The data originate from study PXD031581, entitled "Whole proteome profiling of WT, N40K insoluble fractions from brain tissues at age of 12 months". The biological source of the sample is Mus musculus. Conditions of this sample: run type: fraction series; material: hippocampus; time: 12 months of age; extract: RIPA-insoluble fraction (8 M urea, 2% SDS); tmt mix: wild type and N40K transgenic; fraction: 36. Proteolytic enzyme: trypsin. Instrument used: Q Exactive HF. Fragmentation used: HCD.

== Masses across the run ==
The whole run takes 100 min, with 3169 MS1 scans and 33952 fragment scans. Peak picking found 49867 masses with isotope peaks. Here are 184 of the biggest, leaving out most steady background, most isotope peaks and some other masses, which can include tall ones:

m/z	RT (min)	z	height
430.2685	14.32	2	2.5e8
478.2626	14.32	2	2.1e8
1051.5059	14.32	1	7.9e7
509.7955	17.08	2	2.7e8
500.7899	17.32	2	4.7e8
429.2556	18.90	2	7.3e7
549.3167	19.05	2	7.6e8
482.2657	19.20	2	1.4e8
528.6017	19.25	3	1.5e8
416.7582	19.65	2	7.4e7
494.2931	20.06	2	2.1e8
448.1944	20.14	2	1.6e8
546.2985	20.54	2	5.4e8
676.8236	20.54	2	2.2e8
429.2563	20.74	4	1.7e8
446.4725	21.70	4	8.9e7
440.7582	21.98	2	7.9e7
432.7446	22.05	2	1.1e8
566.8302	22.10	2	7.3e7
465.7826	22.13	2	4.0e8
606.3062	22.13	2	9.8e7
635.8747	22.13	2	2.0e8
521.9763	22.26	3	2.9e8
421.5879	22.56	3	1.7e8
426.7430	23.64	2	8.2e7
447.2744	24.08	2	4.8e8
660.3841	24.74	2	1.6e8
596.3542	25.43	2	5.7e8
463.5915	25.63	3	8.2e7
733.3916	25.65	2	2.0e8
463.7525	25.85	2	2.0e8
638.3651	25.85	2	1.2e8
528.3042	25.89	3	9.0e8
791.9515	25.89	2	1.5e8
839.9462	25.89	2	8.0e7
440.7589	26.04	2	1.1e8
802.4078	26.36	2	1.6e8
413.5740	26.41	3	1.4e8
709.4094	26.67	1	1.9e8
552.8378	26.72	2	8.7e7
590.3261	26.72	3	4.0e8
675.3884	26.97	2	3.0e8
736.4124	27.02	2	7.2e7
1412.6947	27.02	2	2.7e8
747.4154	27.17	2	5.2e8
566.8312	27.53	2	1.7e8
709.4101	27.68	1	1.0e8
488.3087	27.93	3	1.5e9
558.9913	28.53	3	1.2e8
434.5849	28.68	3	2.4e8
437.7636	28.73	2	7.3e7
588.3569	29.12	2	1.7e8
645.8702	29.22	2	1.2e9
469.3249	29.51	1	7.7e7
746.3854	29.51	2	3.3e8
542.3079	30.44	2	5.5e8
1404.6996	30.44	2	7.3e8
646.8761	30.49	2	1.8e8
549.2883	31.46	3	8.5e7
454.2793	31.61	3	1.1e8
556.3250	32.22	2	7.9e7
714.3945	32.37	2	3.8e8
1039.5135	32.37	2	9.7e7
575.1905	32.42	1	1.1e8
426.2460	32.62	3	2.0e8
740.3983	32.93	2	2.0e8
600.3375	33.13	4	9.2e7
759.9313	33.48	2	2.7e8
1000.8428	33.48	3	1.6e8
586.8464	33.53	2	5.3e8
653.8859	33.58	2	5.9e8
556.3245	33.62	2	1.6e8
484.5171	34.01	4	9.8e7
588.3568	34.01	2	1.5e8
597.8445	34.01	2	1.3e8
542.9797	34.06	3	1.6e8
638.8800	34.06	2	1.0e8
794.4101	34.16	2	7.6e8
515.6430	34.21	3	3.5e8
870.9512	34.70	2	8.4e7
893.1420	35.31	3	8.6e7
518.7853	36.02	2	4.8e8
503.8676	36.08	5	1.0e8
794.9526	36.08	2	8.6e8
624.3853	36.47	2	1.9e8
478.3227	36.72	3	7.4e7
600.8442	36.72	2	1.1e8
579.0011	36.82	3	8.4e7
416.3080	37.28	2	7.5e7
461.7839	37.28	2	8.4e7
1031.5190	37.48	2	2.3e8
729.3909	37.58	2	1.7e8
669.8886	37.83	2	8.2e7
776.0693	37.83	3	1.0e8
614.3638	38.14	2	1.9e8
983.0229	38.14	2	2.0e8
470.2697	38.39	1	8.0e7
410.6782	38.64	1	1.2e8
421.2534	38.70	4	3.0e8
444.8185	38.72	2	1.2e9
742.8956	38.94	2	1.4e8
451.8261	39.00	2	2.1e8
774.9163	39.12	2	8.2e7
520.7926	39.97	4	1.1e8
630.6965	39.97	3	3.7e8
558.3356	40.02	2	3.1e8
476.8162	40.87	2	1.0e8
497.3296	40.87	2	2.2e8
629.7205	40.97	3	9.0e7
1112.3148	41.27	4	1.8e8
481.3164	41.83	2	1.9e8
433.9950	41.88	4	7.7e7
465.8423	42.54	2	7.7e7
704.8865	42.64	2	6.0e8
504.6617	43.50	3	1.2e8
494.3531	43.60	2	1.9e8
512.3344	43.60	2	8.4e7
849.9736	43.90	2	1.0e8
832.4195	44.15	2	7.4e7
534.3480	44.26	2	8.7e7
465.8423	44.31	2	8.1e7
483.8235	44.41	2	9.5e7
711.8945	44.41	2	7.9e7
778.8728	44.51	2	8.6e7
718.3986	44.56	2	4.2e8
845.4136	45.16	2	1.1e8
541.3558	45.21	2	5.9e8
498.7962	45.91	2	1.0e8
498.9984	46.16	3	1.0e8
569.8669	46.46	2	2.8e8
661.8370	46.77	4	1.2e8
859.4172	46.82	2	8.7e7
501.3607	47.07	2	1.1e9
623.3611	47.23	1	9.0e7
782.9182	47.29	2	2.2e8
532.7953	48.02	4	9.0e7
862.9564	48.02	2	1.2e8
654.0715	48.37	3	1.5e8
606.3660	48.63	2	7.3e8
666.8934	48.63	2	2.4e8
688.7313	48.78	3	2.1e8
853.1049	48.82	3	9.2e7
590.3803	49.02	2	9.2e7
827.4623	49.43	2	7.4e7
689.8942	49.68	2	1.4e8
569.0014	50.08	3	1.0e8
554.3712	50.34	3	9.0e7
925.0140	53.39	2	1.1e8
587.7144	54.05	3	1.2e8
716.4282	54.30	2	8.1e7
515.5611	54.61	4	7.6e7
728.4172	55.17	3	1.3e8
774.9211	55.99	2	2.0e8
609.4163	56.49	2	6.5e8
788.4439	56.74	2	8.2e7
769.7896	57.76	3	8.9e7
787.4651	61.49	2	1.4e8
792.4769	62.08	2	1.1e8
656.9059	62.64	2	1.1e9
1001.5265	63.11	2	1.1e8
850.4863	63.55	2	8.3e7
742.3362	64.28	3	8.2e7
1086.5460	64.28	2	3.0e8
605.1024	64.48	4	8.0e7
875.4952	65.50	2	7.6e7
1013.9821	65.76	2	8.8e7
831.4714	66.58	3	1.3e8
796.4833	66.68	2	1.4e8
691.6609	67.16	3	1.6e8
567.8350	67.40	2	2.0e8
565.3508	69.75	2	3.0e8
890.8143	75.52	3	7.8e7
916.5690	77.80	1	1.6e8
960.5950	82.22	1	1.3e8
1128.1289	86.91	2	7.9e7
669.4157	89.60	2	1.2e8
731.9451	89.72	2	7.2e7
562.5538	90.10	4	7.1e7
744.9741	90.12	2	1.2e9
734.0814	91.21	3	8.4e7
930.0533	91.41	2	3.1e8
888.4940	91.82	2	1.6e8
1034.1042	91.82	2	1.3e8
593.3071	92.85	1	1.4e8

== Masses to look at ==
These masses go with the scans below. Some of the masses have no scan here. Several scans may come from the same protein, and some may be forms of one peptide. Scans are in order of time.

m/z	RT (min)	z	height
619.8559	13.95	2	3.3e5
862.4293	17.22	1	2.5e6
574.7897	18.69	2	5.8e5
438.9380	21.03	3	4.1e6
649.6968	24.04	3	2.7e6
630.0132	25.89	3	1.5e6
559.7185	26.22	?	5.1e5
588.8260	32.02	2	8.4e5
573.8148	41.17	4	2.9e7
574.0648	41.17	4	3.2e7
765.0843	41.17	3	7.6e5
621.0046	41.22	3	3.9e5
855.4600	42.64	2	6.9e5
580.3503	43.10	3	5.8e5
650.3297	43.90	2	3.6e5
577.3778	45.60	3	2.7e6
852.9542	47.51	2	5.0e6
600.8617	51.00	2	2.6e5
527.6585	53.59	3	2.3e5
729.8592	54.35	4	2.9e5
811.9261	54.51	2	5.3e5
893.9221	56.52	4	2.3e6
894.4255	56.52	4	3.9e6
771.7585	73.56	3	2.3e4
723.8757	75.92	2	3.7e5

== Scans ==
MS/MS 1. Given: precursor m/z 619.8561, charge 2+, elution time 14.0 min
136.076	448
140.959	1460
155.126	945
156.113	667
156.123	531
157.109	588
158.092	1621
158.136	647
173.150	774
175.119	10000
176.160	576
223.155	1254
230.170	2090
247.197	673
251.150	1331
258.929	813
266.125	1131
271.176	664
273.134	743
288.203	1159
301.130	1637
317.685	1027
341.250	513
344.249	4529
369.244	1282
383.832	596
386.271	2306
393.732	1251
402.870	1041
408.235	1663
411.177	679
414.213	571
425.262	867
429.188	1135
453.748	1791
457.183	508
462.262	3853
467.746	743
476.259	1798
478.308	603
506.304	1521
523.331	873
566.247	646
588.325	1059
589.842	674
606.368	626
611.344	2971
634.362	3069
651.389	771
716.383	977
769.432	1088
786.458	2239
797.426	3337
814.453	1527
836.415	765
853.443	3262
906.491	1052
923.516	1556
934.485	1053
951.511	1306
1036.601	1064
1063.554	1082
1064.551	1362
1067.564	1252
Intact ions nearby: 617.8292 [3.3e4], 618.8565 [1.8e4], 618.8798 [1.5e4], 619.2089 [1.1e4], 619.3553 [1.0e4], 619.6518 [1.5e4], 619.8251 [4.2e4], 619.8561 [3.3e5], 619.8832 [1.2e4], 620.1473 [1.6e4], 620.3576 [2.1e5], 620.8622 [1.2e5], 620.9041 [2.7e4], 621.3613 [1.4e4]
Candidates, best first:
#1 [TMT6plex]-RHQYHIR (confidence 99%)
Protein: Glutamine synthetase (Glul, P15105)
Identified fragments: 136.076 [imm. Y], 157.109 [y1-H2O], 158.092 [y1-NH3], 175.119 [y1], 223.155 [internal-HI-CO], 230.170 [tag ion], 251.150 [internal-HI], 266.125 [internal-HQ], 271.176 [y2-NH3], 273.134 [internal-YH-CO], 288.203 [y2], 301.130 [internal-YH], 386.271 [b1], 408.235 [y3-NH3], 414.213 [internal-YHI], 425.262 [y3], 429.188 [internal-HQY], 467.746 [b5-NH3(2+)], 476.259 [b5(2+)], 506.304 [b2-NH3], 523.331 [b2], 566.247 [internal-HQYH], 588.325 [y4], 611.344 [prec-NH3(2+)], 634.362 [b3-NH3], 651.389 [b3], 716.383 [y5], 786.458 [a4], 797.426 [b4-NH3], 814.453 [b4], 836.415 [y6-NH3], 853.443 [y6], 923.516 [a5], 934.485 [b5-NH3], 951.511 [b5]

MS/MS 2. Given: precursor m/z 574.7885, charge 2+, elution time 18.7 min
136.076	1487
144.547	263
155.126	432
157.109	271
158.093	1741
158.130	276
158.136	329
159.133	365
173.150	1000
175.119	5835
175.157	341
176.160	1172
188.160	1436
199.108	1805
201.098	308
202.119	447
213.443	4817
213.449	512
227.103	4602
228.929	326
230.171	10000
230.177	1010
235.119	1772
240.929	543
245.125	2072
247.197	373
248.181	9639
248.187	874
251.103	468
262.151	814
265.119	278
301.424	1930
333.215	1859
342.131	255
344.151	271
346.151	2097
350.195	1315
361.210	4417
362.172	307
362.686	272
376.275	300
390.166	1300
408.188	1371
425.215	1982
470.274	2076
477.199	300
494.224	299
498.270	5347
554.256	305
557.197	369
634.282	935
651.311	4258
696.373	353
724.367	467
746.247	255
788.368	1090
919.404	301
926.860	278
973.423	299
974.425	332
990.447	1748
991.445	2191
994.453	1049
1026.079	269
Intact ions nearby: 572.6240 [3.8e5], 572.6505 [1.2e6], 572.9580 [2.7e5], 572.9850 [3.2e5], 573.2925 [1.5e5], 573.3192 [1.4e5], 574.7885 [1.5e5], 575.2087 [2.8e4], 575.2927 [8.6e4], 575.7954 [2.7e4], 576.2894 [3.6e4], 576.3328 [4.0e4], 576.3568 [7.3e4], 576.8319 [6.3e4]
Candidates, best first:
#1 [TMT6plex]-MHPQ[Deamidated]YSR (confidence 99%)
Protein: Hexokinase-1 (Hk1, P17710)
Identified fragments: 136.076 [imm. Y], 157.109 [y1-H2O], 158.093 [y1-NH3], 175.119 [y1], 230.171 [tag ion], 245.125 [y2-NH3], 262.151 [y2], 333.215 [a1], 361.210 [b1], 362.686 [b4(2+)], 390.166 [internal-PQ[Deamidated]Y], 408.188 [y3-NH3], 425.215 [y3], 470.274 [a2], 477.199 [internal-PQ[Deamidated]YS], 498.270 [b2], 554.256 [y4], 634.282 [y5-NH3], 651.311 [y5], 696.373 [a4], 724.367 [b4], 788.368 [y6]

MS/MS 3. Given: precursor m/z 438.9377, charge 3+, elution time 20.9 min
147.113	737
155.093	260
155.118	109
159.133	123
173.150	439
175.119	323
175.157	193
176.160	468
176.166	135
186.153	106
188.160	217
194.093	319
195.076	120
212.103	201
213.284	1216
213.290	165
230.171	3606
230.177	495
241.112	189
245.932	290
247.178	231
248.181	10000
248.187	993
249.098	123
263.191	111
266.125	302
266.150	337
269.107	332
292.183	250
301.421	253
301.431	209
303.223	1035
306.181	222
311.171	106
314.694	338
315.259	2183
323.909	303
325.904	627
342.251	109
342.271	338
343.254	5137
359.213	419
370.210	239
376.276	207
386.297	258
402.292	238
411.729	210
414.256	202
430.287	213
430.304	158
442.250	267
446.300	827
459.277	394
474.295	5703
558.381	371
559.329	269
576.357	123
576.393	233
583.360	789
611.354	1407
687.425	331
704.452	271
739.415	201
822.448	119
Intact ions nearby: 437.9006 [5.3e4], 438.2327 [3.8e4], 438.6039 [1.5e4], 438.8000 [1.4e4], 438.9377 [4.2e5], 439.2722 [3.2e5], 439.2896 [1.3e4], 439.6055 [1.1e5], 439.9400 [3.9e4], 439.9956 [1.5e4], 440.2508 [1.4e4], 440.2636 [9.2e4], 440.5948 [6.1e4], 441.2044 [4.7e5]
Candidates, best first:
#1 [TMT6plex]-IMHQTVK[TMT6plex] (confidence 98%)
Protein: Hexokinase-1 (Hk1, P17710)
Identified fragments: 230.171 [tag ion], 306.181 [b3(2+)], 315.259 [a1], 343.254 [b1], 370.210 [b4(2+)], 376.276 [y1], 411.729 [b5-H2O(2+)], 446.300 [a2], 474.295 [b2], 558.381 [y3-H2O], 576.393 [y3], 583.360 [a3], 611.354 [b3], 687.425 [y4-NH3], 704.452 [y4], 739.415 [b4], 822.448 [b5-H2O]

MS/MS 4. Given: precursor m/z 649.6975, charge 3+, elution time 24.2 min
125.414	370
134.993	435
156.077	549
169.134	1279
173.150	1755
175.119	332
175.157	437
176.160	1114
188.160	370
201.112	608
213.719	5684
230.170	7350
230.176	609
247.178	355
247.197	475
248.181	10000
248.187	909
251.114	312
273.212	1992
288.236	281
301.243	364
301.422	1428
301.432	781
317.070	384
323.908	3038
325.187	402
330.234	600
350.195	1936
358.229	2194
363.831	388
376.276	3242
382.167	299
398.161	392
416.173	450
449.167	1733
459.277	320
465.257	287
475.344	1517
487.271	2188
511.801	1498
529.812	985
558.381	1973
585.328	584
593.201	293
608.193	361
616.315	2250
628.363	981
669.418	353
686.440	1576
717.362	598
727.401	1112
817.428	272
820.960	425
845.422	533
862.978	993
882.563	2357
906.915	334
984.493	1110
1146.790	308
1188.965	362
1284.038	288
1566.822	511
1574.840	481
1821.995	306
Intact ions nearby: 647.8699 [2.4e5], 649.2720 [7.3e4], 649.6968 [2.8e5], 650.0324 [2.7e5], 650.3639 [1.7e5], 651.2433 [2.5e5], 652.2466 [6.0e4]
Candidates, best first:
#1 [TMT6plex]-QEETQRPVQM[Oxidation]VK[TMT6plex] (confidence 99%)
Protein: EH domain-containing protein 3 (Ehd3, Q9QXY6)
Identified fragments: 230.170 [tag ion], 330.234 [a1], 358.229 [b1], 376.276 [y1], 459.277 [a2], 475.344 [y2], 487.271 [b2], 558.381 [y3-CH4SO], 616.315 [b3], 628.363 [prec-CH4SO(3+)], 686.440 [y4-CH4SO], 717.362 [b4], 817.428 [a5], 845.422 [b5], 882.563 [y6-CH4SO], 984.493 [b6-NH3]

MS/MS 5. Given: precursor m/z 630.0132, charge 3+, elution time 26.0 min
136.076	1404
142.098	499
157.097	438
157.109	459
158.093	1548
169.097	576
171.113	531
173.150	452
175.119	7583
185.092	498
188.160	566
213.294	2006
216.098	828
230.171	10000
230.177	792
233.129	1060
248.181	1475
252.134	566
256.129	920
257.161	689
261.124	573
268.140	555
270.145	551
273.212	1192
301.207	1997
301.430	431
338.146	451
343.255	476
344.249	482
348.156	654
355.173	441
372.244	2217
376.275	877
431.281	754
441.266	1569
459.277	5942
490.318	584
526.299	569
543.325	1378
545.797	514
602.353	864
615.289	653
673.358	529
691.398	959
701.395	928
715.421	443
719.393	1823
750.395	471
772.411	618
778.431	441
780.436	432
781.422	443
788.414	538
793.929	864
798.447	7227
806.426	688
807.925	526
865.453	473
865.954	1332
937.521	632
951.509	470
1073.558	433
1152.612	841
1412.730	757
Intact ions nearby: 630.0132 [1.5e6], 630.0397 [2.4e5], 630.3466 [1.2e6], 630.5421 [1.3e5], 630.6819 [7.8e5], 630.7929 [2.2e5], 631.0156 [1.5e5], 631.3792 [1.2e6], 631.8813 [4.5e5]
Candidates, best first:
#1 [TMT6plex]-AASPYSQRPASPTAVR (confidence 99%)
Protein: Plakophilin-4 (Pkp4, Q68FH0)
Identified fragments: 136.076 [imm. Y], 157.097 [internal-SP-CO], 157.109 [y1-H2O], 158.093 [y1-NH3], 169.097 [internal-PA], 171.113 [internal-AV], 175.119 [y1], 185.092 [internal-SP], 216.098 [internal-SQ], 230.171 [tag ion], 233.129 [internal-PY-CO], 252.134 [internal-PTA-H2O], 256.129 [internal-ASP], 257.161 [y2-NH3], 261.124 [internal-PY], 270.145 [internal-PTA], 273.212 [a1], 301.207 [b1], 344.249 [a2], 348.156 [internal-SPY], 372.244 [b2], 431.281 [a3], 441.266 [b3-H2O], 459.277 [b3], 526.299 [y5-NH3], 543.325 [y5], 545.797 [b8(2+)], 673.358 [b11(2+)], 691.398 [a5], 701.395 [y7], 719.393 [b5], 772.411 [b13(2+)], 778.431 [a6], 780.436 [y8-H2O], 781.422 [y8-NH3], 788.414 [b6-H2O], 798.447 [y8], 806.426 [b6], 807.925 [b14(2+)], 937.521 [y9-NH3], 1073.558 [b8-NH3], 1152.612 [y11-NH3], 1412.730 [y13-NH3]

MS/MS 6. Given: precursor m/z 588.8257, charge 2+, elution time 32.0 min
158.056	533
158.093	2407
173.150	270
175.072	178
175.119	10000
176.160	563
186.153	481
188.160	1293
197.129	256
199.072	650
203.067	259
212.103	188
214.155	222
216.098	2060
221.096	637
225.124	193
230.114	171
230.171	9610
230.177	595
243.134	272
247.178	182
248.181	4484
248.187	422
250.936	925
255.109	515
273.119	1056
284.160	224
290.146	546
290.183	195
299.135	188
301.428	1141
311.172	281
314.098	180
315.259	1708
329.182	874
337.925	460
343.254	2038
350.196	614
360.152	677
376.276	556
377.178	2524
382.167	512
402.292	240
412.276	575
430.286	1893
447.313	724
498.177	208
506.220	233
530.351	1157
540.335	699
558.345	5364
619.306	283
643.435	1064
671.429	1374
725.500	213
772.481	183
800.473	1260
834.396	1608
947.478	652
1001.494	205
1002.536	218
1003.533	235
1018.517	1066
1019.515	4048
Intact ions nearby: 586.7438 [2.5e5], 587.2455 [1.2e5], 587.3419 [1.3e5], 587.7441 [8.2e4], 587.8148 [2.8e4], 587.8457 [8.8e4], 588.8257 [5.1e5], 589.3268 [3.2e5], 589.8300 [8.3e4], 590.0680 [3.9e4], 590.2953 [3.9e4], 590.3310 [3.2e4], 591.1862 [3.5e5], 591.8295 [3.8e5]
Candidates, best first:
#1 [TMT6plex]-LSQIESDR (confidence 99%)
Protein: Hexokinase-1 (Hk1, P17710) (or a close relative)
Identified fragments: 158.093 [y1-NH3], 175.072 [internal-SD-CO], 175.119 [y1], 203.067 [internal-SD], 216.098 [internal-SQ], 225.124 [internal-IE-H2O], 230.171 [tag ion], 243.134 [internal-IE], 273.119 [y2-NH3], 290.146 [y2], 311.172 [internal-SQI-H2O], 315.259 [a1], 329.182 [internal-SQI], 343.254 [b1], 360.152 [y3-NH3], 377.178 [y3], 402.292 [a2], 412.276 [b2-H2O], 430.286 [b2], 506.220 [y4], 530.351 [a3], 540.335 [b3-H2O], 558.345 [b3], 619.306 [y5], 643.435 [a4], 671.429 [b4], 772.481 [a5], 800.473 [b5], 834.396 [y7], 1002.536 [b7], 1003.533 [b7 isotope]

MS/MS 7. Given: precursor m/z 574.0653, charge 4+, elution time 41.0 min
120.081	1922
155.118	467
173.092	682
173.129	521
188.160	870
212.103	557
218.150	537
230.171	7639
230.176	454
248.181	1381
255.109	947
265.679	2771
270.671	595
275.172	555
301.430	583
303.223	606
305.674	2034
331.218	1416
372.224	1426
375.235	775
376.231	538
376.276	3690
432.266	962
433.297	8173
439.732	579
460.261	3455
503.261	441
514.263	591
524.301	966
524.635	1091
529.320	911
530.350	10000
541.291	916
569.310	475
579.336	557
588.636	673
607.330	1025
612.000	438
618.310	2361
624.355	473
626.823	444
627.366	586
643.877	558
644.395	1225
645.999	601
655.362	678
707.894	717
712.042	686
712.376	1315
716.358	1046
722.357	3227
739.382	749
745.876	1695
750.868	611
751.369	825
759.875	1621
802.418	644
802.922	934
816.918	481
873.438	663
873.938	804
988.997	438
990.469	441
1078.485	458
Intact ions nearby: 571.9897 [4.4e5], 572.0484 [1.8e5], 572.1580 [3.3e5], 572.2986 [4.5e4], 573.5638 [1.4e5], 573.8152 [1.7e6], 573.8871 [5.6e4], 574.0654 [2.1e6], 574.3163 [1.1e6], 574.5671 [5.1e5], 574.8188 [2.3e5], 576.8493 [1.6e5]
Candidates, best first:
#1 [TMT6plex]-TEFDRELDRGSLNPGK[TMT6plex] via the M+1 peak (confidence 99%)
Protein: Hexokinase-1 (Hk1, P17710)
Identified fragments: 120.081 [imm. F], 212.103 [internal-NP], 230.171 [tag ion], 265.679 [y3(2+)], 303.223 [a1], 331.218 [b1], 376.276 [y1], 432.266 [a2], 433.297 [y2], 439.732 [b5(2+)], 460.261 [b2], 514.263 [internal-DREL], 524.301 [y12(3+)], 524.635 [y12(3+) isotope], 529.320 [y8(2+)], 530.350 [y3], 569.310 [prec-H2O(4+)], 579.336 [a3], 607.330 [b3], 618.310 [b8(2+)], 627.366 [y4-NH3], 644.395 [y4], 707.894 [y11(2+)], 716.358 [b10-NH3(2+)], 722.357 [b4], 759.875 [b11-NH3(2+)], 873.438 [b13-NH3(2+)], 873.938 [b13-NH3(2+) isotope], 990.469 [b6-NH3]

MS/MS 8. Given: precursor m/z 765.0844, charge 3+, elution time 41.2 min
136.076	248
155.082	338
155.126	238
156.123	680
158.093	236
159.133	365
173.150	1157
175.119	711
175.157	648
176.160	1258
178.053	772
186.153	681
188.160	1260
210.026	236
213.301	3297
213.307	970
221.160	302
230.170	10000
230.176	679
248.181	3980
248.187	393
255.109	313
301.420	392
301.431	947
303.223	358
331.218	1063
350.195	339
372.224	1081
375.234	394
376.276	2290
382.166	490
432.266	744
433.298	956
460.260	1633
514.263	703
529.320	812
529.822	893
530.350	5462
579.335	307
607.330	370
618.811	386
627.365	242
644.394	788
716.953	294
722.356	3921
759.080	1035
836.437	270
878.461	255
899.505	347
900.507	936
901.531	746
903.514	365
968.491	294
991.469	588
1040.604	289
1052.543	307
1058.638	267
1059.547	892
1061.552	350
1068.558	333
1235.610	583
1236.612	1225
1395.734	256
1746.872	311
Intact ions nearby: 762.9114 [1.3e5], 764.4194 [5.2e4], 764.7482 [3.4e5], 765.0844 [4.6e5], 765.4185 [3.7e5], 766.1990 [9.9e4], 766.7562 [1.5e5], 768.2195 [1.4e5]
Candidates, best first:
#1 [TMT6plex]-TEFDRELDRGSLNPGK[TMT6plex] via the M+1 peak (confidence 99%)
Protein: Hexokinase-1 (Hk1, P17710)
Identified fragments: 230.170 [tag ion], 303.223 [a1], 331.218 [b1], 376.276 [y1], 432.266 [a2], 433.298 [y2], 460.260 [b2], 514.263 [internal-DREL], 529.320 [y8(2+)], 529.822 [y8(2+) isotope], 530.350 [y3], 579.335 [a3], 607.330 [b3], 627.365 [y4-NH3], 644.394 [y4], 722.356 [b4], 759.080 [prec-NH3(3+)], 878.461 [b5], 901.531 [y7], 1040.604 [y8-NH3], 1235.610 [b8], 1236.612 [b8 isotope]

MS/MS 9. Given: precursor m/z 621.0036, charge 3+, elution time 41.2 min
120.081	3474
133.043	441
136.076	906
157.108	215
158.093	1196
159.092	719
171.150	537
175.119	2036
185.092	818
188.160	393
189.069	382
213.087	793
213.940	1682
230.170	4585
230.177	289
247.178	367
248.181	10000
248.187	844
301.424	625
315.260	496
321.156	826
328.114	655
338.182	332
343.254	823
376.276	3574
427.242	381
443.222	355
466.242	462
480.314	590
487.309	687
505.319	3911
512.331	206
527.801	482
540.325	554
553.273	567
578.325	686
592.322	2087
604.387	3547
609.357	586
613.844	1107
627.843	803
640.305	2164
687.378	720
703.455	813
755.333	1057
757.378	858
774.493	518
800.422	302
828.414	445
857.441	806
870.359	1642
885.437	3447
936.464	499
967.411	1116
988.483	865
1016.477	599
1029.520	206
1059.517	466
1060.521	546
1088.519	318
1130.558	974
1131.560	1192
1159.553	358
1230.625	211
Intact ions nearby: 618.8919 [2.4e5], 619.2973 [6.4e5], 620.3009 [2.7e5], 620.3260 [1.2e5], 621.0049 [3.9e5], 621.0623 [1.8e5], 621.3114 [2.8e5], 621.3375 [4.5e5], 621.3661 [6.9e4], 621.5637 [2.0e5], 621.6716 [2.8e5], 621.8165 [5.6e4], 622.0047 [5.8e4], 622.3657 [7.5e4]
Candidates, best first:
#1 RAAQLC[Carbamidomethyl]GAGMAAVVEK[TMT6plex] (confidence 99%)
Protein: Hexokinase-1 (Hk1, P17710)
Identified fragments: 133.043 [imm. C(cam)], 230.170 [tag ion], 376.276 [y1], 427.242 [b4], 443.222 [b9(2+)], 487.309 [y2-H2O], 505.319 [y2], 512.331 [a5], 540.325 [b5], 604.387 [y3], 703.455 [y4], 757.378 [b7], 774.493 [y5], 800.422 [a8], 828.414 [b8], 857.441 [a9], 885.437 [b9], 988.483 [a10], 1016.477 [b10]

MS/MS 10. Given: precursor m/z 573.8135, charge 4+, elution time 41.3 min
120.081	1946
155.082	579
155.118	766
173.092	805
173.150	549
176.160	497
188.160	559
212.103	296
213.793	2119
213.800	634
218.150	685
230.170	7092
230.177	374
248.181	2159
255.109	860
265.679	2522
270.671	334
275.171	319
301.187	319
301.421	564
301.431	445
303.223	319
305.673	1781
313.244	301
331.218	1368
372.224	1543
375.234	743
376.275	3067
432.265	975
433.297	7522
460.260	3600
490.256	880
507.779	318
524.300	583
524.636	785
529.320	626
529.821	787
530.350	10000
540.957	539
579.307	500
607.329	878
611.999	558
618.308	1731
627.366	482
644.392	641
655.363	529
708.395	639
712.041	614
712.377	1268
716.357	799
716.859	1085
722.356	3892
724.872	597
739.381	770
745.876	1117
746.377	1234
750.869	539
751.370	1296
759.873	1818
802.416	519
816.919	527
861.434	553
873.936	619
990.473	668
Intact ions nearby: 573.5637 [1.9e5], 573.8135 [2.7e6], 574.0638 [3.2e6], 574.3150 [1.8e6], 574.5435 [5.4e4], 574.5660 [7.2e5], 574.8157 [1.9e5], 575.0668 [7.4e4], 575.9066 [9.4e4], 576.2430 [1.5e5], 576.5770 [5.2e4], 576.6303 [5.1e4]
Candidates, best first:
#1 [TMT6plex]-TEFDRELDRGSLNPGK[TMT6plex] (confidence 99%)
Protein: Hexokinase-1 (Hk1, P17710)
Identified fragments: 120.081 [imm. F], 155.082 [internal-PG], 212.103 [internal-NP], 230.170 [tag ion], 265.679 [y3(2+)], 303.223 [a1], 331.218 [b1], 376.275 [y1], 432.265 [a2], 433.297 [y2], 460.260 [b2], 524.300 [y12(3+)], 524.636 [y12(3+) isotope], 529.320 [y8(2+)], 529.821 [y8(2+) isotope], 530.350 [y3], 607.329 [b3], 618.308 [b8(2+)], 627.366 [y4-NH3], 644.392 [y4], 716.357 [b10-NH3(2+)], 716.859 [b10-NH3(2+) isotope], 722.356 [b4], 724.872 [b10(2+)], 759.873 [b11-NH3(2+)], 861.434 [b5-NH3], 990.473 [b6-NH3]

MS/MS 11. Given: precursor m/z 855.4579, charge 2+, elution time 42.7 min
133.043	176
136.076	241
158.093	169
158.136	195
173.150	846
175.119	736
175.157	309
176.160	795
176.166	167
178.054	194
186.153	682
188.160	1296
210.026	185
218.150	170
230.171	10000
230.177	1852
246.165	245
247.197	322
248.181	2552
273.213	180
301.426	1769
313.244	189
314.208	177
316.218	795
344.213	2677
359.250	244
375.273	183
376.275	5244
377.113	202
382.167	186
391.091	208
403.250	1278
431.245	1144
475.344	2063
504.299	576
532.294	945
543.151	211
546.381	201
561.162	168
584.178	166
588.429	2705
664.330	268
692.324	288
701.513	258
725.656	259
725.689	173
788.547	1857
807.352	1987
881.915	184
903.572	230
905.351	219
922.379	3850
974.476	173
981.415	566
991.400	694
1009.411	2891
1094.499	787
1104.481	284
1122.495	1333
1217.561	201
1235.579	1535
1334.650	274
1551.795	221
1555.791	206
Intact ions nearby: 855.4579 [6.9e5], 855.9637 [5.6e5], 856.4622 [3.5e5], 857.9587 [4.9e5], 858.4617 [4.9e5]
Candidates, best first:
#1 [TMT6plex]-NSTC[Carbamidomethyl]DDSILVK[TMT6plex] (confidence 99%)
Protein: Hexokinase-1 (Hk1, P17710)
Identified fragments: 133.043 [imm. C(cam)], 230.171 [tag ion], 314.208 [internal-SIL], 316.218 [a1], 344.213 [b1], 359.250 [y1-NH3], 376.275 [y1], 377.113 [internal-TC[Carbamidomethyl]D], 391.091 [internal-C[Carbamidomethyl]DD], 403.250 [a2], 431.245 [b2], 475.344 [y2], 504.299 [a3], 532.294 [b3], 588.429 [y3], 664.330 [a4], 692.324 [b4], 701.513 [y4], 788.547 [y5], 807.352 [b5], 903.572 [y6], 905.351 [b6-NH3], 922.379 [b6], 981.415 [a7], 991.400 [b7-H2O], 1009.411 [b7], 1094.499 [a8], 1104.481 [b8-H2O], 1122.495 [b8], 1217.561 [b9-H2O], 1235.579 [b9], 1334.650 [b10]

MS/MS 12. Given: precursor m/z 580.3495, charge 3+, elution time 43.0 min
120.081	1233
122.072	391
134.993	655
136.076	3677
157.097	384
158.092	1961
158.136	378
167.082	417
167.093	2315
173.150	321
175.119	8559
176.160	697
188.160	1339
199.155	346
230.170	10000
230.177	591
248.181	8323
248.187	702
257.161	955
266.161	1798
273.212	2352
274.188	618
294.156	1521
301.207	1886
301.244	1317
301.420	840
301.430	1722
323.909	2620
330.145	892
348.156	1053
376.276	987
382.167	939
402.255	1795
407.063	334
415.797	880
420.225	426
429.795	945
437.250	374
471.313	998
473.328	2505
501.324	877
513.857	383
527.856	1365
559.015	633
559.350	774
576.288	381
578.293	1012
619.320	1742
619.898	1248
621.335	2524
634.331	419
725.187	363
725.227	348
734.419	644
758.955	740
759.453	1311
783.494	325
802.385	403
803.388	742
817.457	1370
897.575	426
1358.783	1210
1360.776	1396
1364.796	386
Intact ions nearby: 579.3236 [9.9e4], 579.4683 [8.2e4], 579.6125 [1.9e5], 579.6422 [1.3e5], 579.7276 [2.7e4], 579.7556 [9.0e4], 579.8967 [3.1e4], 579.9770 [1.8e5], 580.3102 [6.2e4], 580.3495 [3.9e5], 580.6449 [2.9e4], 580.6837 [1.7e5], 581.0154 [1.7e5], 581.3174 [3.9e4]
Candidates, best first:
#1 [TMT6plex]-ATVK[TMT6plex]M[Oxidation]LPSYVR (confidence 99%)
Protein: Hexokinase-1 (Hk1, P17710)
Identified fragments: 136.076 [imm. Y], 158.092 [y1-NH3], 175.119 [y1], 230.170 [tag ion], 257.161 [y2-NH3], 273.212 [a1], 274.188 [y2], 301.207 [b1], 330.145 [internal-PSY-H2O], 348.156 [internal-PSY], 402.255 [b2], 420.225 [y3-NH3], 429.795 [b4(2+)], 437.250 [y3], 473.328 [a3], 501.324 [b3], 559.015 [prec-CH4SO(3+)], 559.350 [prec-CH4SO(3+) isotope], 621.335 [y5], 734.419 [y6], 817.457 [y7-CH4SO]

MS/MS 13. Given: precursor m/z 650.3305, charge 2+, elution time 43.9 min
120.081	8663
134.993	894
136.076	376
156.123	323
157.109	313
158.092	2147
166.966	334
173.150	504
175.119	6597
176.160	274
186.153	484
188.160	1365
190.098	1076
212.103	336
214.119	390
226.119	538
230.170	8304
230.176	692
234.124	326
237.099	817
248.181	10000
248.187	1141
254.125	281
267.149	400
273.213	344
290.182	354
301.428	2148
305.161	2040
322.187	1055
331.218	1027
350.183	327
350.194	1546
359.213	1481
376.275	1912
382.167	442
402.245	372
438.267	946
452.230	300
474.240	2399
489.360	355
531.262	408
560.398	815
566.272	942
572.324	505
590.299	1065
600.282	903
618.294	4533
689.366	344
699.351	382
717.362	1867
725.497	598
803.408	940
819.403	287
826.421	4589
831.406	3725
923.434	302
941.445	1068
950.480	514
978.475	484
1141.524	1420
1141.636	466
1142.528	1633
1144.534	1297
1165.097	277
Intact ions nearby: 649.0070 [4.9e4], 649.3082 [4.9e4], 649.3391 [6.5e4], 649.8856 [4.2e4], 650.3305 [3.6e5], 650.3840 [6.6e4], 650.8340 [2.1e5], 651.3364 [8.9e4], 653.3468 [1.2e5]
Candidates, best first:
#1 [TMT6plex]-EDGSVNFFR (confidence 99%)
Protein: Fibrinogen C domain-containing protein 1 (Fibcd1, A2AV25)
Identified fragments: 120.081 [imm. F], 157.109 [y1-H2O], 158.092 [y1-NH3], 175.119 [y1], 214.119 [internal-VN], 230.170 [tag ion], 305.161 [y2-NH3], 322.187 [y2], 331.218 [a1], 359.213 [b1], 452.230 [y3-NH3], 474.240 [b2], 531.262 [b3], 566.272 [y4-NH3], 590.299 [a4], 600.282 [b4-H2O], 618.294 [b4], 689.366 [a5], 699.351 [b5-H2O], 717.362 [b5], 803.408 [a6], 826.421 [y7], 831.406 [b6], 923.434 [y8-H2O], 941.445 [y8], 950.480 [a7], 978.475 [b7]

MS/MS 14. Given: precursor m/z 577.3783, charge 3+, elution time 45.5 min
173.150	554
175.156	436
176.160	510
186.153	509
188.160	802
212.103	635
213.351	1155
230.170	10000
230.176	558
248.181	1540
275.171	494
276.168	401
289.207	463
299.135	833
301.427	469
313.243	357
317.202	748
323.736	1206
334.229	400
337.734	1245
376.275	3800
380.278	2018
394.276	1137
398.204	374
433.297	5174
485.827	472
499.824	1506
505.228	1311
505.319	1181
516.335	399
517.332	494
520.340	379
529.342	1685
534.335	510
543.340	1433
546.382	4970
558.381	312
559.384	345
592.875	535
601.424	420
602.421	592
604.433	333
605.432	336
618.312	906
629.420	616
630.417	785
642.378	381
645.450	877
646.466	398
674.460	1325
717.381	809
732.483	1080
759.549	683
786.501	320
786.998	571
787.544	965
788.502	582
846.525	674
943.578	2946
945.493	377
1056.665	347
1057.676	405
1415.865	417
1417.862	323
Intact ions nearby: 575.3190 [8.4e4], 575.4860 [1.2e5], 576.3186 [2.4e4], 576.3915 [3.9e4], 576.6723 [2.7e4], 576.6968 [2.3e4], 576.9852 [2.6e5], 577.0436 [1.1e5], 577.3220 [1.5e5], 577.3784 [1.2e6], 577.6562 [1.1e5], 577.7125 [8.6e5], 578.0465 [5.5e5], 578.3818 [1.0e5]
Candidates, best first:
#1 [TMT6plex]-SK[TMT6plex]LPNSVLGK[TMT6plex] (confidence 99%)
Protein: EH domain-containing protein 3 (Ehd3, Q9QXY6) (or a close relative)
Identified fragments: 212.103 [internal-PN], 230.170 [tag ion], 289.207 [a1], 299.135 [internal-PNS], 317.202 [b1], 337.734 [b2(2+)], 376.275 [y1], 394.276 [b3(2+)], 398.204 [internal-PNSV], 433.297 [y2], 499.824 [b5(2+)], 534.335 [b6-H2O(2+)], 543.340 [b6(2+)], 546.382 [y3], 592.875 [b7(2+)], 645.450 [y4], 646.466 [a2], 674.460 [b2], 732.483 [y5], 759.549 [a3], 787.544 [b3], 846.525 [y6], 943.578 [y7], 1056.665 [y8], 1057.676 [y8 isotope]
Likely also present: [TMT6plex]-C[Carbamidomethyl]DLVLDAAHEK[TMT6plex], charge 3, m/z 576.98; its peaks: 505.228 [b2], 505.319 [y2], 618.312 [b3], 642.378 [y3], 717.381 [b4], 945.493 [b6]

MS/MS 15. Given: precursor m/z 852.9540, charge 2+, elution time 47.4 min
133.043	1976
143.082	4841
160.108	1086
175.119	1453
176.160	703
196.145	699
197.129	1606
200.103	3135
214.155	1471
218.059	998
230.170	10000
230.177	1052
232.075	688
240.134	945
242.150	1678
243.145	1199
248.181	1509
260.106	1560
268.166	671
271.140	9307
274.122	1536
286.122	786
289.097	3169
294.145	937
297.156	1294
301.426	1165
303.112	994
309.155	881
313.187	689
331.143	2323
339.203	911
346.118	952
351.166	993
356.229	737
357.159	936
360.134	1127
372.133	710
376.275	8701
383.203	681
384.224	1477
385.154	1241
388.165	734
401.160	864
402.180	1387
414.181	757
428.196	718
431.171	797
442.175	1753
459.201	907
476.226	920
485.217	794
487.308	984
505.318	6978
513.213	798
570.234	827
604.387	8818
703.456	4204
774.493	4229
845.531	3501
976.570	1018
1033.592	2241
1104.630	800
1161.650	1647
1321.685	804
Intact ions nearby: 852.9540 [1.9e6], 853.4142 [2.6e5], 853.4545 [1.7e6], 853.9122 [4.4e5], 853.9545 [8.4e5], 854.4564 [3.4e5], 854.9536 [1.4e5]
Compared with scan 9, this peptide measures about 156.10 Da lighter. The peaks in common include scan 9's y1, y2, y3, y4 and y5. Shifted by that mass: scan 9's b4 to 271.140 (b3 here), b5 to 384.224 (b4 here).
Candidates, best first:
#1 AAQLC[Carbamidomethyl]GAGMAAVVEK[TMT6plex] (confidence 99%)
Protein: Hexokinase-1 (Hk1, P17710)
Identified fragments: 133.043 [imm. C(cam)], 143.082 [b2], 200.103 [internal-AQ], 214.155 [internal-QL-CO], 218.059 [internal-C[Carbamidomethyl]G], 230.170 [tag ion], 242.150 [internal-QL], 243.145 [a3], 260.106 [internal-AGM], 271.140 [b3], 274.122 [internal-LC[Carbamidomethyl]], 289.097 [internal-C[Carbamidomethyl]GA], 313.187 [internal-AQL], 331.143 [internal-LC[Carbamidomethyl]G], 346.118 [internal-C[Carbamidomethyl]GAG], 356.229 [a4], 376.275 [y1], 384.224 [b4], 402.180 [internal-QLC[Carbamidomethyl]], 459.201 [internal-QLC[Carbamidomethyl]G], 487.308 [y2-H2O], 505.318 [y2], 604.387 [y3], 703.456 [y4], 774.493 [y5], 845.531 [y6], 976.570 [y7], 1033.592 [y8], 1104.630 [y9], 1161.650 [y10], 1321.685 [y11]

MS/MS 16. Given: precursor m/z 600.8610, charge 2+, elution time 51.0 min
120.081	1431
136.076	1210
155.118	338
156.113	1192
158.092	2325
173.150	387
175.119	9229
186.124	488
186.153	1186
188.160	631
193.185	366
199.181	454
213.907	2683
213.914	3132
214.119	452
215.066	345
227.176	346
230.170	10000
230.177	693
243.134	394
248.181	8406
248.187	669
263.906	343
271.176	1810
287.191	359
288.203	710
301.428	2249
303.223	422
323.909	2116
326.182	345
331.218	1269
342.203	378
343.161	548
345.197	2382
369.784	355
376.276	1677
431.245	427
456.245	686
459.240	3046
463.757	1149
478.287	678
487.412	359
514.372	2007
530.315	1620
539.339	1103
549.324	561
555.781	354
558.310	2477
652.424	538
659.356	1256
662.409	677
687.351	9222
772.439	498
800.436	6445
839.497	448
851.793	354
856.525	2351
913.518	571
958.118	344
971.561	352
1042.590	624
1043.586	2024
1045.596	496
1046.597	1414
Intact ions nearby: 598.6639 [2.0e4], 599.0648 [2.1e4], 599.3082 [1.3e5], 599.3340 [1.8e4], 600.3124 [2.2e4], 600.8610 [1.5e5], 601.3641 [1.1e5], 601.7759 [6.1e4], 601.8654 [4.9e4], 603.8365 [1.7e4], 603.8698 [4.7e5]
Candidates, best first:
#1 [TMT6plex]-DNVELILR (confidence 99%)
Protein: ARF GTPase-activating protein GIT2 (Git2, Q9JLQ2)
Identified fragments: 158.092 [y1-NH3], 175.119 [y1], 186.124 [internal-NV-CO], 199.181 [internal-LI-CO], 214.119 [internal-NV], 227.176 [internal-LI], 230.170 [tag ion], 243.134 [internal-EL], 271.176 [y2-NH3], 288.203 [y2], 342.203 [internal-VEL], 343.161 [internal-NVE], 345.197 [b1], 431.245 [a2], 456.245 [internal-NVEL], 459.240 [b2], 514.372 [y4], 530.315 [a3], 558.310 [b3], 659.356 [a4], 687.351 [b4], 772.439 [a5], 800.436 [b5], 839.497 [y7-NH3], 856.525 [y7], 913.518 [b6]

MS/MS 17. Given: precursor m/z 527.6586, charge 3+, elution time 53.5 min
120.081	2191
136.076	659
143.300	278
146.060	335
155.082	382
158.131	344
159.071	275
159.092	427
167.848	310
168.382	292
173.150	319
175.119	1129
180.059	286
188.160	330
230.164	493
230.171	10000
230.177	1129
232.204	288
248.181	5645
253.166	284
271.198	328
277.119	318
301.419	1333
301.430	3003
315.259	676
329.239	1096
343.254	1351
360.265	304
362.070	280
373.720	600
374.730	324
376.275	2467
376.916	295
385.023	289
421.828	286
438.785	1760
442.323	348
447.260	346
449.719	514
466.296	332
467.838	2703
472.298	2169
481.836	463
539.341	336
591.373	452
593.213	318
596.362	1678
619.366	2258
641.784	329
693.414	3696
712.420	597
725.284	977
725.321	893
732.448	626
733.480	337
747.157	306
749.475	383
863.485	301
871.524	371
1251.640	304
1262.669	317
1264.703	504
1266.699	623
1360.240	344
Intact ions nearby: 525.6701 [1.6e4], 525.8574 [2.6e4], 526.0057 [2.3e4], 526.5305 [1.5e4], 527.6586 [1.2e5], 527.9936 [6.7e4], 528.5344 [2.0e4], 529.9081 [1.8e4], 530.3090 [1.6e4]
Candidates, best first:
#1 [TMT6plex]-IEFLRPGYK[TMT6plex] (confidence 99%)
Protein: Small subunit processome component 20 homolog (Utp20, Q5XG71)
Identified fragments: 120.081 [imm. F], 136.076 [imm. Y], 230.171 [tag ion], 315.259 [a1], 343.254 [b1], 376.275 [y1], 472.298 [b2], 539.341 [y2], 591.373 [a3], 596.362 [y3], 619.366 [b3], 693.414 [y4], 732.448 [b4], 871.524 [b5-NH3]

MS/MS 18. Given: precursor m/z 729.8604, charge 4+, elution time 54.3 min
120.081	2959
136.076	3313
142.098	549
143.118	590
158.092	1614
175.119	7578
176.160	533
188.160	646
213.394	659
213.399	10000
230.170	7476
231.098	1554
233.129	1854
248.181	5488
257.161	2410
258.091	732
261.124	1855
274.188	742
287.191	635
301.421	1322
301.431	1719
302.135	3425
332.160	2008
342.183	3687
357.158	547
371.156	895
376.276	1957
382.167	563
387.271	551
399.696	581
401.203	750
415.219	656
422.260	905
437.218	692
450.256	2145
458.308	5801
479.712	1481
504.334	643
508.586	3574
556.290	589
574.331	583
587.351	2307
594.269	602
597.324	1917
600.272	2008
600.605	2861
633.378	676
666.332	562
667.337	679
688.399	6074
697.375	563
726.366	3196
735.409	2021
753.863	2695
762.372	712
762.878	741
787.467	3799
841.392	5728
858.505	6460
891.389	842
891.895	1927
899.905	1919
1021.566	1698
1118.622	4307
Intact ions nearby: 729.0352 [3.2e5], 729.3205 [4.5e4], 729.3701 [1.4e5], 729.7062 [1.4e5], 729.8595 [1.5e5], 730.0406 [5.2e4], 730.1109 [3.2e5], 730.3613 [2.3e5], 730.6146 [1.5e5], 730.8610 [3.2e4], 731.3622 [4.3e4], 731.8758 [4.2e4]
Candidates, best first:
#1 [TMT6plex]-GYFEDR[Deamidated]RPSANC[Carbamidomethyl]DPYAVTEAIVR (confidence 50%)
#2 [TMT6plex]-GYFEDRR[Deamidated]PSANC[Carbamidomethyl]DPYAVTEAIVR (confidence 30%)
#3 [TMT6plex]-GYFEDRRPSAN[Deamidated]C[Carbamidomethyl]DPYAVTEAIVR (confidence 15%)
The fragments leave the site open.
Protein: Glutamine synthetase (Glul, P15105)
Identified fragments (top candidate): 120.081 [imm. F], 136.076 [imm. Y], 158.092 [y1-NH3], 175.119 [y1], 230.170 [tag ion], 231.098 [internal-TE], 233.129 [internal-PY-CO], 257.161 [y2-NH3], 261.124 [internal-PY], 274.188 [y2], 287.191 [b1], 302.135 [internal-TEA], 332.160 [internal-PYA], 387.271 [y3], 401.203 [internal-AVTE], 415.219 [internal-TEAI], 422.260 [a2], 450.256 [b2], 458.308 [y4], 508.586 [b11(3+)], 587.351 [y5], 597.324 [b3], 600.272 [b13(3+)], 600.605 [b13(3+) isotope], 688.399 [y6], 726.366 [b4], 753.863 [b11-NH3(2+)], 762.372 [b11(2+)], 762.878 [b11(2+) isotope], 787.467 [y7], 841.392 [b5], 858.505 [y8], 891.389 [b13-NH3(2+)], 899.905 [b13(2+)], 1021.566 [y9], 1118.622 [y10]

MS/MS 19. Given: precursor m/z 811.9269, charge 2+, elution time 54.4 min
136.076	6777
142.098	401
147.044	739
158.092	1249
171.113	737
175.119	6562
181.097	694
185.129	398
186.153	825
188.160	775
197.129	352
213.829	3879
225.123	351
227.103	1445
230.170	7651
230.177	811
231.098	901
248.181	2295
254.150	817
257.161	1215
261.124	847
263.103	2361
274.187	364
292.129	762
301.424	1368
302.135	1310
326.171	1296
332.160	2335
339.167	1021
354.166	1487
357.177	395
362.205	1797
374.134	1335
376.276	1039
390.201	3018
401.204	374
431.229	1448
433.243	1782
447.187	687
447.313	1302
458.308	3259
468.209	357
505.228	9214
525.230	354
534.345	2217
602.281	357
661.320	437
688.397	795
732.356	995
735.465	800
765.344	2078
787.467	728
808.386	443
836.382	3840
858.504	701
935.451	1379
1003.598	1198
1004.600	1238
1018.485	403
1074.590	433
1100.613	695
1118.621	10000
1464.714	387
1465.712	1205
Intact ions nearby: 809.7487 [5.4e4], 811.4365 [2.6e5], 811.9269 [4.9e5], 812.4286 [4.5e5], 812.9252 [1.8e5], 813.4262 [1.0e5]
Candidates, best first:
#1 [TMT6plex]-C[Carbamidomethyl]DPYAVTEAIVR (confidence 99%)
Protein: Glutamine synthetase (Glul, P15105)
Identified fragments: 136.076 [imm. Y], 158.092 [y1-NH3], 171.113 [internal-AV], 175.119 [y1], 185.129 [internal-AI], 230.170 [tag ion], 231.098 [internal-TE], 257.161 [y2-NH3], 261.124 [internal-PY], 274.187 [y2], 302.135 [internal-TEA], 332.160 [internal-PYA], 362.205 [a1], 390.201 [b1], 401.204 [internal-AVTE], 431.229 [internal-PYAV], 447.187 [internal-DPYA], 458.308 [y4], 505.228 [b2], 602.281 [b3], 661.320 [internal-PYAVTE], 688.397 [y6], 765.344 [b4], 787.467 [y7], 808.386 [a5], 836.382 [b5], 858.504 [y8], 935.451 [b6], 1018.485 [b7-H2O], 1100.613 [y10-H2O], 1118.621 [y10]

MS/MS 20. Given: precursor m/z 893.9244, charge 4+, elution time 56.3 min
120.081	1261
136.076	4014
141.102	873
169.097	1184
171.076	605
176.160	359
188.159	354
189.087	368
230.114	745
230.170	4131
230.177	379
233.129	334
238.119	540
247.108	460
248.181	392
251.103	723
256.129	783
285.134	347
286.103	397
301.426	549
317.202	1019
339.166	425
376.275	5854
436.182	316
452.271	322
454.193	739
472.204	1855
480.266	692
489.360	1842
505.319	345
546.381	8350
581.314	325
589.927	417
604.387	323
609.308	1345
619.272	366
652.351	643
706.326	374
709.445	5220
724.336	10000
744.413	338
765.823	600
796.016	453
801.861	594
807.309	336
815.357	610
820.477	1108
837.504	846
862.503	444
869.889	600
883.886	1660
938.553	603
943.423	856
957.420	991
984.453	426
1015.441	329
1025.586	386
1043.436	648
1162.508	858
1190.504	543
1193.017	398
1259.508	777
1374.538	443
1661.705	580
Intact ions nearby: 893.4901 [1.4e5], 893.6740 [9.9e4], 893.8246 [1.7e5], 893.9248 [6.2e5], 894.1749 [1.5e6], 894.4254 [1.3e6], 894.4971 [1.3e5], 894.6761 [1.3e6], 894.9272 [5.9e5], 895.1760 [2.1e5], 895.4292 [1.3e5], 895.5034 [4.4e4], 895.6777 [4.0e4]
Candidates, best first:
#1 [TMT6plex]-SYEDPYC[Carbamidomethyl]DDRVHFPASTDYSTQYGLK[TMT6plex] (confidence 99%)
Protein: Plakophilin-4 (Pkp4, Q68FH0)
Identified fragments: 120.081 [imm. F], 136.076 [imm. Y], 141.102 [internal-PA-CO], 169.097 [internal-PA], 171.076 [internal-ST-H2O], 189.087 [internal-ST], 230.114 [internal-TQ], 230.170 [tag ion], 238.119 [internal-PAS-H2O], 251.103 [internal-YS], 256.129 [internal-PAS], 285.134 [internal-HF], 317.202 [b1], 376.275 [y1], 452.271 [a2], 472.204 [internal-PASTD], 480.266 [b2], 489.360 [y2], 546.381 [y3], 581.314 [a3], 609.308 [b3], 706.326 [b4-H2O], 709.445 [y4], 724.336 [b4], 765.823 [b10(2+)], 807.309 [internal-PYC[Carbamidomethyl]DDR], 815.357 [b11(2+)], 820.477 [y5-NH3], 837.504 [y5], 883.886 [b12(2+)], 938.553 [y6], 957.420 [b13(2+)], 984.453 [b6], 1025.586 [y7], 1193.017 [b18(2+)], 1259.508 [b8], 1374.538 [b9]

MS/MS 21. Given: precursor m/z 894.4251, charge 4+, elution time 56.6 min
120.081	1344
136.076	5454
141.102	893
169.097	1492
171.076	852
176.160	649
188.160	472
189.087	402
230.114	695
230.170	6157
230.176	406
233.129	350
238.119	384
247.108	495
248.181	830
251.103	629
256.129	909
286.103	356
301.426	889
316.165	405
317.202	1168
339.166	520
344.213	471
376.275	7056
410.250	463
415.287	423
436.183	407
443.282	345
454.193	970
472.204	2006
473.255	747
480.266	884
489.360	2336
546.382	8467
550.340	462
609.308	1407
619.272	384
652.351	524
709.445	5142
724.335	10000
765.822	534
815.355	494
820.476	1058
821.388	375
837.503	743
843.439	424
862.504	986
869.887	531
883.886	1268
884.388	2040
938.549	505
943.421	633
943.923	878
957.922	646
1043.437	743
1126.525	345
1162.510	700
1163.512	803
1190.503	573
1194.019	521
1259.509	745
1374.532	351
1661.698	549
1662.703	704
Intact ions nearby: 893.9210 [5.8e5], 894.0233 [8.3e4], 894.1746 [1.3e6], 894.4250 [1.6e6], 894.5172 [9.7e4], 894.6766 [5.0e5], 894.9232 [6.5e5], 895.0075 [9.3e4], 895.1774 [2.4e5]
Candidates, best first:
#1 [TMT6plex]-SYEDPYC[Carbamidomethyl]DDRVHFPASTDYSTQYGLK[TMT6plex] via the M+2 peak (confidence 99%)
Protein: Plakophilin-4 (Pkp4, Q68FH0)
Identified fragments: 120.081 [imm. F], 136.076 [imm. Y], 141.102 [internal-PA-CO], 169.097 [internal-PA], 171.076 [internal-ST-H2O], 189.087 [internal-ST], 230.114 [internal-TQ], 230.170 [tag ion], 238.119 [internal-PAS-H2O], 251.103 [internal-YS], 256.129 [internal-PAS], 316.165 [internal-FPA], 317.202 [b1], 376.275 [y1], 472.204 [internal-PASTD], 480.266 [b2], 489.360 [y2], 546.382 [y3], 609.308 [b3], 709.445 [y4], 724.335 [b4], 765.822 [b10(2+)], 815.355 [b11(2+)], 820.476 [y5-NH3], 821.388 [b5], 837.503 [y5], 883.886 [b12(2+)], 884.388 [b12(2+) isotope], 938.549 [y6], 1259.509 [b8], 1374.532 [b9]

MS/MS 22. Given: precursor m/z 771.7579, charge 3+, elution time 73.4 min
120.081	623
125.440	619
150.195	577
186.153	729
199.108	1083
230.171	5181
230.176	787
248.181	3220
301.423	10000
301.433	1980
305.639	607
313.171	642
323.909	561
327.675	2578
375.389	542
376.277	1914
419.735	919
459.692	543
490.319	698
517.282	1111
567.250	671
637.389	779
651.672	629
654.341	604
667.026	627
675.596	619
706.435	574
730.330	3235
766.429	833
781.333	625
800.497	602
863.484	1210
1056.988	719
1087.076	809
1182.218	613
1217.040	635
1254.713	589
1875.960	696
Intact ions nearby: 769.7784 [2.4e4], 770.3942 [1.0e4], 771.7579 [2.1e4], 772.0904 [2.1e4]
Candidates, best first:
#1 [TMT6plex]-DTAHAIIAAELDPEFNK[TMT6plex] (confidence 99%)
Protein: ATPase family, AAA domain containing 2B (Atad2b, E9Q166)
Identified fragments: 120.081 [imm. F], 230.171 [tag ion], 327.675 [b4(2+)], 376.277 [y1], 419.735 [b6(2+)], 490.319 [y2], 517.282 [b3], 637.389 [y3], 654.341 [b4], 766.429 [y4], 863.484 [y5]

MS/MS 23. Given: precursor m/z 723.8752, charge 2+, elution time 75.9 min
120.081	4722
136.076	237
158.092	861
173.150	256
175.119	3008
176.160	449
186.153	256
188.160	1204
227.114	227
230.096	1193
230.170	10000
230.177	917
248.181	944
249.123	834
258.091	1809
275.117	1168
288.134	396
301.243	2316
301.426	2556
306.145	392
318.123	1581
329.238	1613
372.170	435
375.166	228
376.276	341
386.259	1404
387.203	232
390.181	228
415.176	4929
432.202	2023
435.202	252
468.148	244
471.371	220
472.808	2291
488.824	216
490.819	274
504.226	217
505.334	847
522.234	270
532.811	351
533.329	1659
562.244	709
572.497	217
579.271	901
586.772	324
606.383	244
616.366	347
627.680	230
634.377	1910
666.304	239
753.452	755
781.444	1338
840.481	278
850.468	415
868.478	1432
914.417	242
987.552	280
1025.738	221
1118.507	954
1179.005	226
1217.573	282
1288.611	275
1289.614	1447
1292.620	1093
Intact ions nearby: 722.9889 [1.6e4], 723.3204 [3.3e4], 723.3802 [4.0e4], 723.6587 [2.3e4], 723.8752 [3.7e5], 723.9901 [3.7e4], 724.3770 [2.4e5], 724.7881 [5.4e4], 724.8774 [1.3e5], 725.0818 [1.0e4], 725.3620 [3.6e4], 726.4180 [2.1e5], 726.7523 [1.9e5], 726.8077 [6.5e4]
Candidates, best first:
#1 [TMT6plex]-VGFTFSFPC[Carbamidomethyl]R (confidence 99%)
Protein: Hexokinase-1 (Hk1, P17710)
Identified fragments: 120.081 [imm. F], 158.092 [y1-NH3], 175.119 [y1], 230.096 [internal-PC[Carbamidomethyl]-CO], 230.170 [tag ion], 249.123 [internal-FT], 258.091 [internal-PC[Carbamidomethyl]], 288.134 [internal-GFT-H2O], 301.243 [a1], 306.145 [internal-GFT], 318.123 [y2-NH3], 329.238 [b1], 386.259 [b2], 415.176 [y3-NH3], 432.202 [y3], 505.334 [a3], 533.329 [b3], 562.244 [y4-NH3], 579.271 [y4], 606.383 [a4], 616.366 [b4-H2O], 634.377 [b4], 666.304 [y5], 753.452 [a5], 781.444 [b5], 840.481 [a6], 850.468 [b6-H2O], 868.478 [b6], 914.417 [y7], 1118.507 [y9]

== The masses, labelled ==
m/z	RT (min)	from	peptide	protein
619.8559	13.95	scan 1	[TMT6plex]-RHQYHIR	Glul
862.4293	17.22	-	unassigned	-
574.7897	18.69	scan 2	[TMT6plex]-MHPQ[Deamidated]YSR	Hk1
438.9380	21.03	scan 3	[TMT6plex]-IMHQTVK[TMT6plex]	Hk1
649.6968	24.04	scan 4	[TMT6plex]-QEETQRPVQM[Oxidation]VK[TMT6plex]	Ehd3
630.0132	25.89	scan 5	[TMT6plex]-AASPYSQRPASPTAVR	Pkp4
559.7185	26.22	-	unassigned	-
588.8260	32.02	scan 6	[TMT6plex]-LSQIESDR	Hk1 (or a close relative)
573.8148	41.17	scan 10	[TMT6plex]-TEFDRELDRGSLNPGK[TMT6plex]	Hk1
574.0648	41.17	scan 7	[TMT6plex]-TEFDRELDRGSLNPGK[TMT6plex] via the M+1 peak	Hk1
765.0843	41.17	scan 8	[TMT6plex]-TEFDRELDRGSLNPGK[TMT6plex] via the M+1 peak	Hk1
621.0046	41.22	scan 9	RAAQLC[Carbamidomethyl]GAGMAAVVEK[TMT6plex]	Hk1
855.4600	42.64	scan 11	[TMT6plex]-NSTC[Carbamidomethyl]DDSILVK[TMT6plex]	Hk1
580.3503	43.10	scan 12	[TMT6plex]-ATVK[TMT6plex]M[Oxidation]LPSYVR	Hk1
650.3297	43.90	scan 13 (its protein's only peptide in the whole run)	[TMT6plex]-EDGSVNFFR	Fibcd1 (rests on one peptide)
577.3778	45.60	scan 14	[TMT6plex]-SK[TMT6plex]LPNSVLGK[TMT6plex]	Ehd3 (or a close relative)
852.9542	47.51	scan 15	AAQLC[Carbamidomethyl]GAGMAAVVEK[TMT6plex]	Hk1
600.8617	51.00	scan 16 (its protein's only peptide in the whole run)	[TMT6plex]-DNVELILR	Git2 (rests on one peptide)
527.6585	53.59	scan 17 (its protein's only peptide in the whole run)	[TMT6plex]-IEFLRPGYK[TMT6plex]	Utp20 (rests on one peptide)
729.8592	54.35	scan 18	[TMT6plex]-GYFEDR[Deamidated]RPSANC[Carbamidomethyl]DPYAVTEAIVR (site uncertain)	Glul
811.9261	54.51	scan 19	[TMT6plex]-C[Carbamidomethyl]DPYAVTEAIVR	Glul
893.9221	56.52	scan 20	[TMT6plex]-SYEDPYC[Carbamidomethyl]DDRVHFPASTDYSTQYGLK[TMT6plex]	Pkp4
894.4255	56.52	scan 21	[TMT6plex]-SYEDPYC[Carbamidomethyl]DDRVHFPASTDYSTQYGLK[TMT6plex] via the M+2 peak	Pkp4
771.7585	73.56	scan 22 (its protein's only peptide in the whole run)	[TMT6plex]-DTAHAIIAAELDPEFNK[TMT6plex]	Atad2b (rests on one peptide)
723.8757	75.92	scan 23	[TMT6plex]-VGFTFSFPC[Carbamidomethyl]R	Hk1

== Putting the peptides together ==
- Scans 1, 18 and 19: 3 peptides of Glutamine synthetase (Glul, P15105). These scans cover residues 280-286 and 335-357 of its 373 residues.
- Scans 2, 3, 6, 7, 8, 9, 10, 11, 12, 15 and 23: 9 peptides of Hexokinase-1 (Hk1, P17710). These scans cover residues 206-215, 331-346, 475-481, 563-573, 843-850, 866-876, 885-900 and 930-936 of its 974 residues. 1 of the peptides could also come from a close relative.
- Scans 4 and 14: 2 peptides of EH domain-containing protein 3 (Ehd3, Q9QXY6). These scans cover residues 399-410 and 474-483 of its 535 residues. 1 of the peptides could also come from a close relative.
- Scans 5, 20 and 21: 2 peptides of Plakophilin-4 (Pkp4, Q68FH0). These scans cover residues 270-285 and 1136-1161 of its 1190 residues.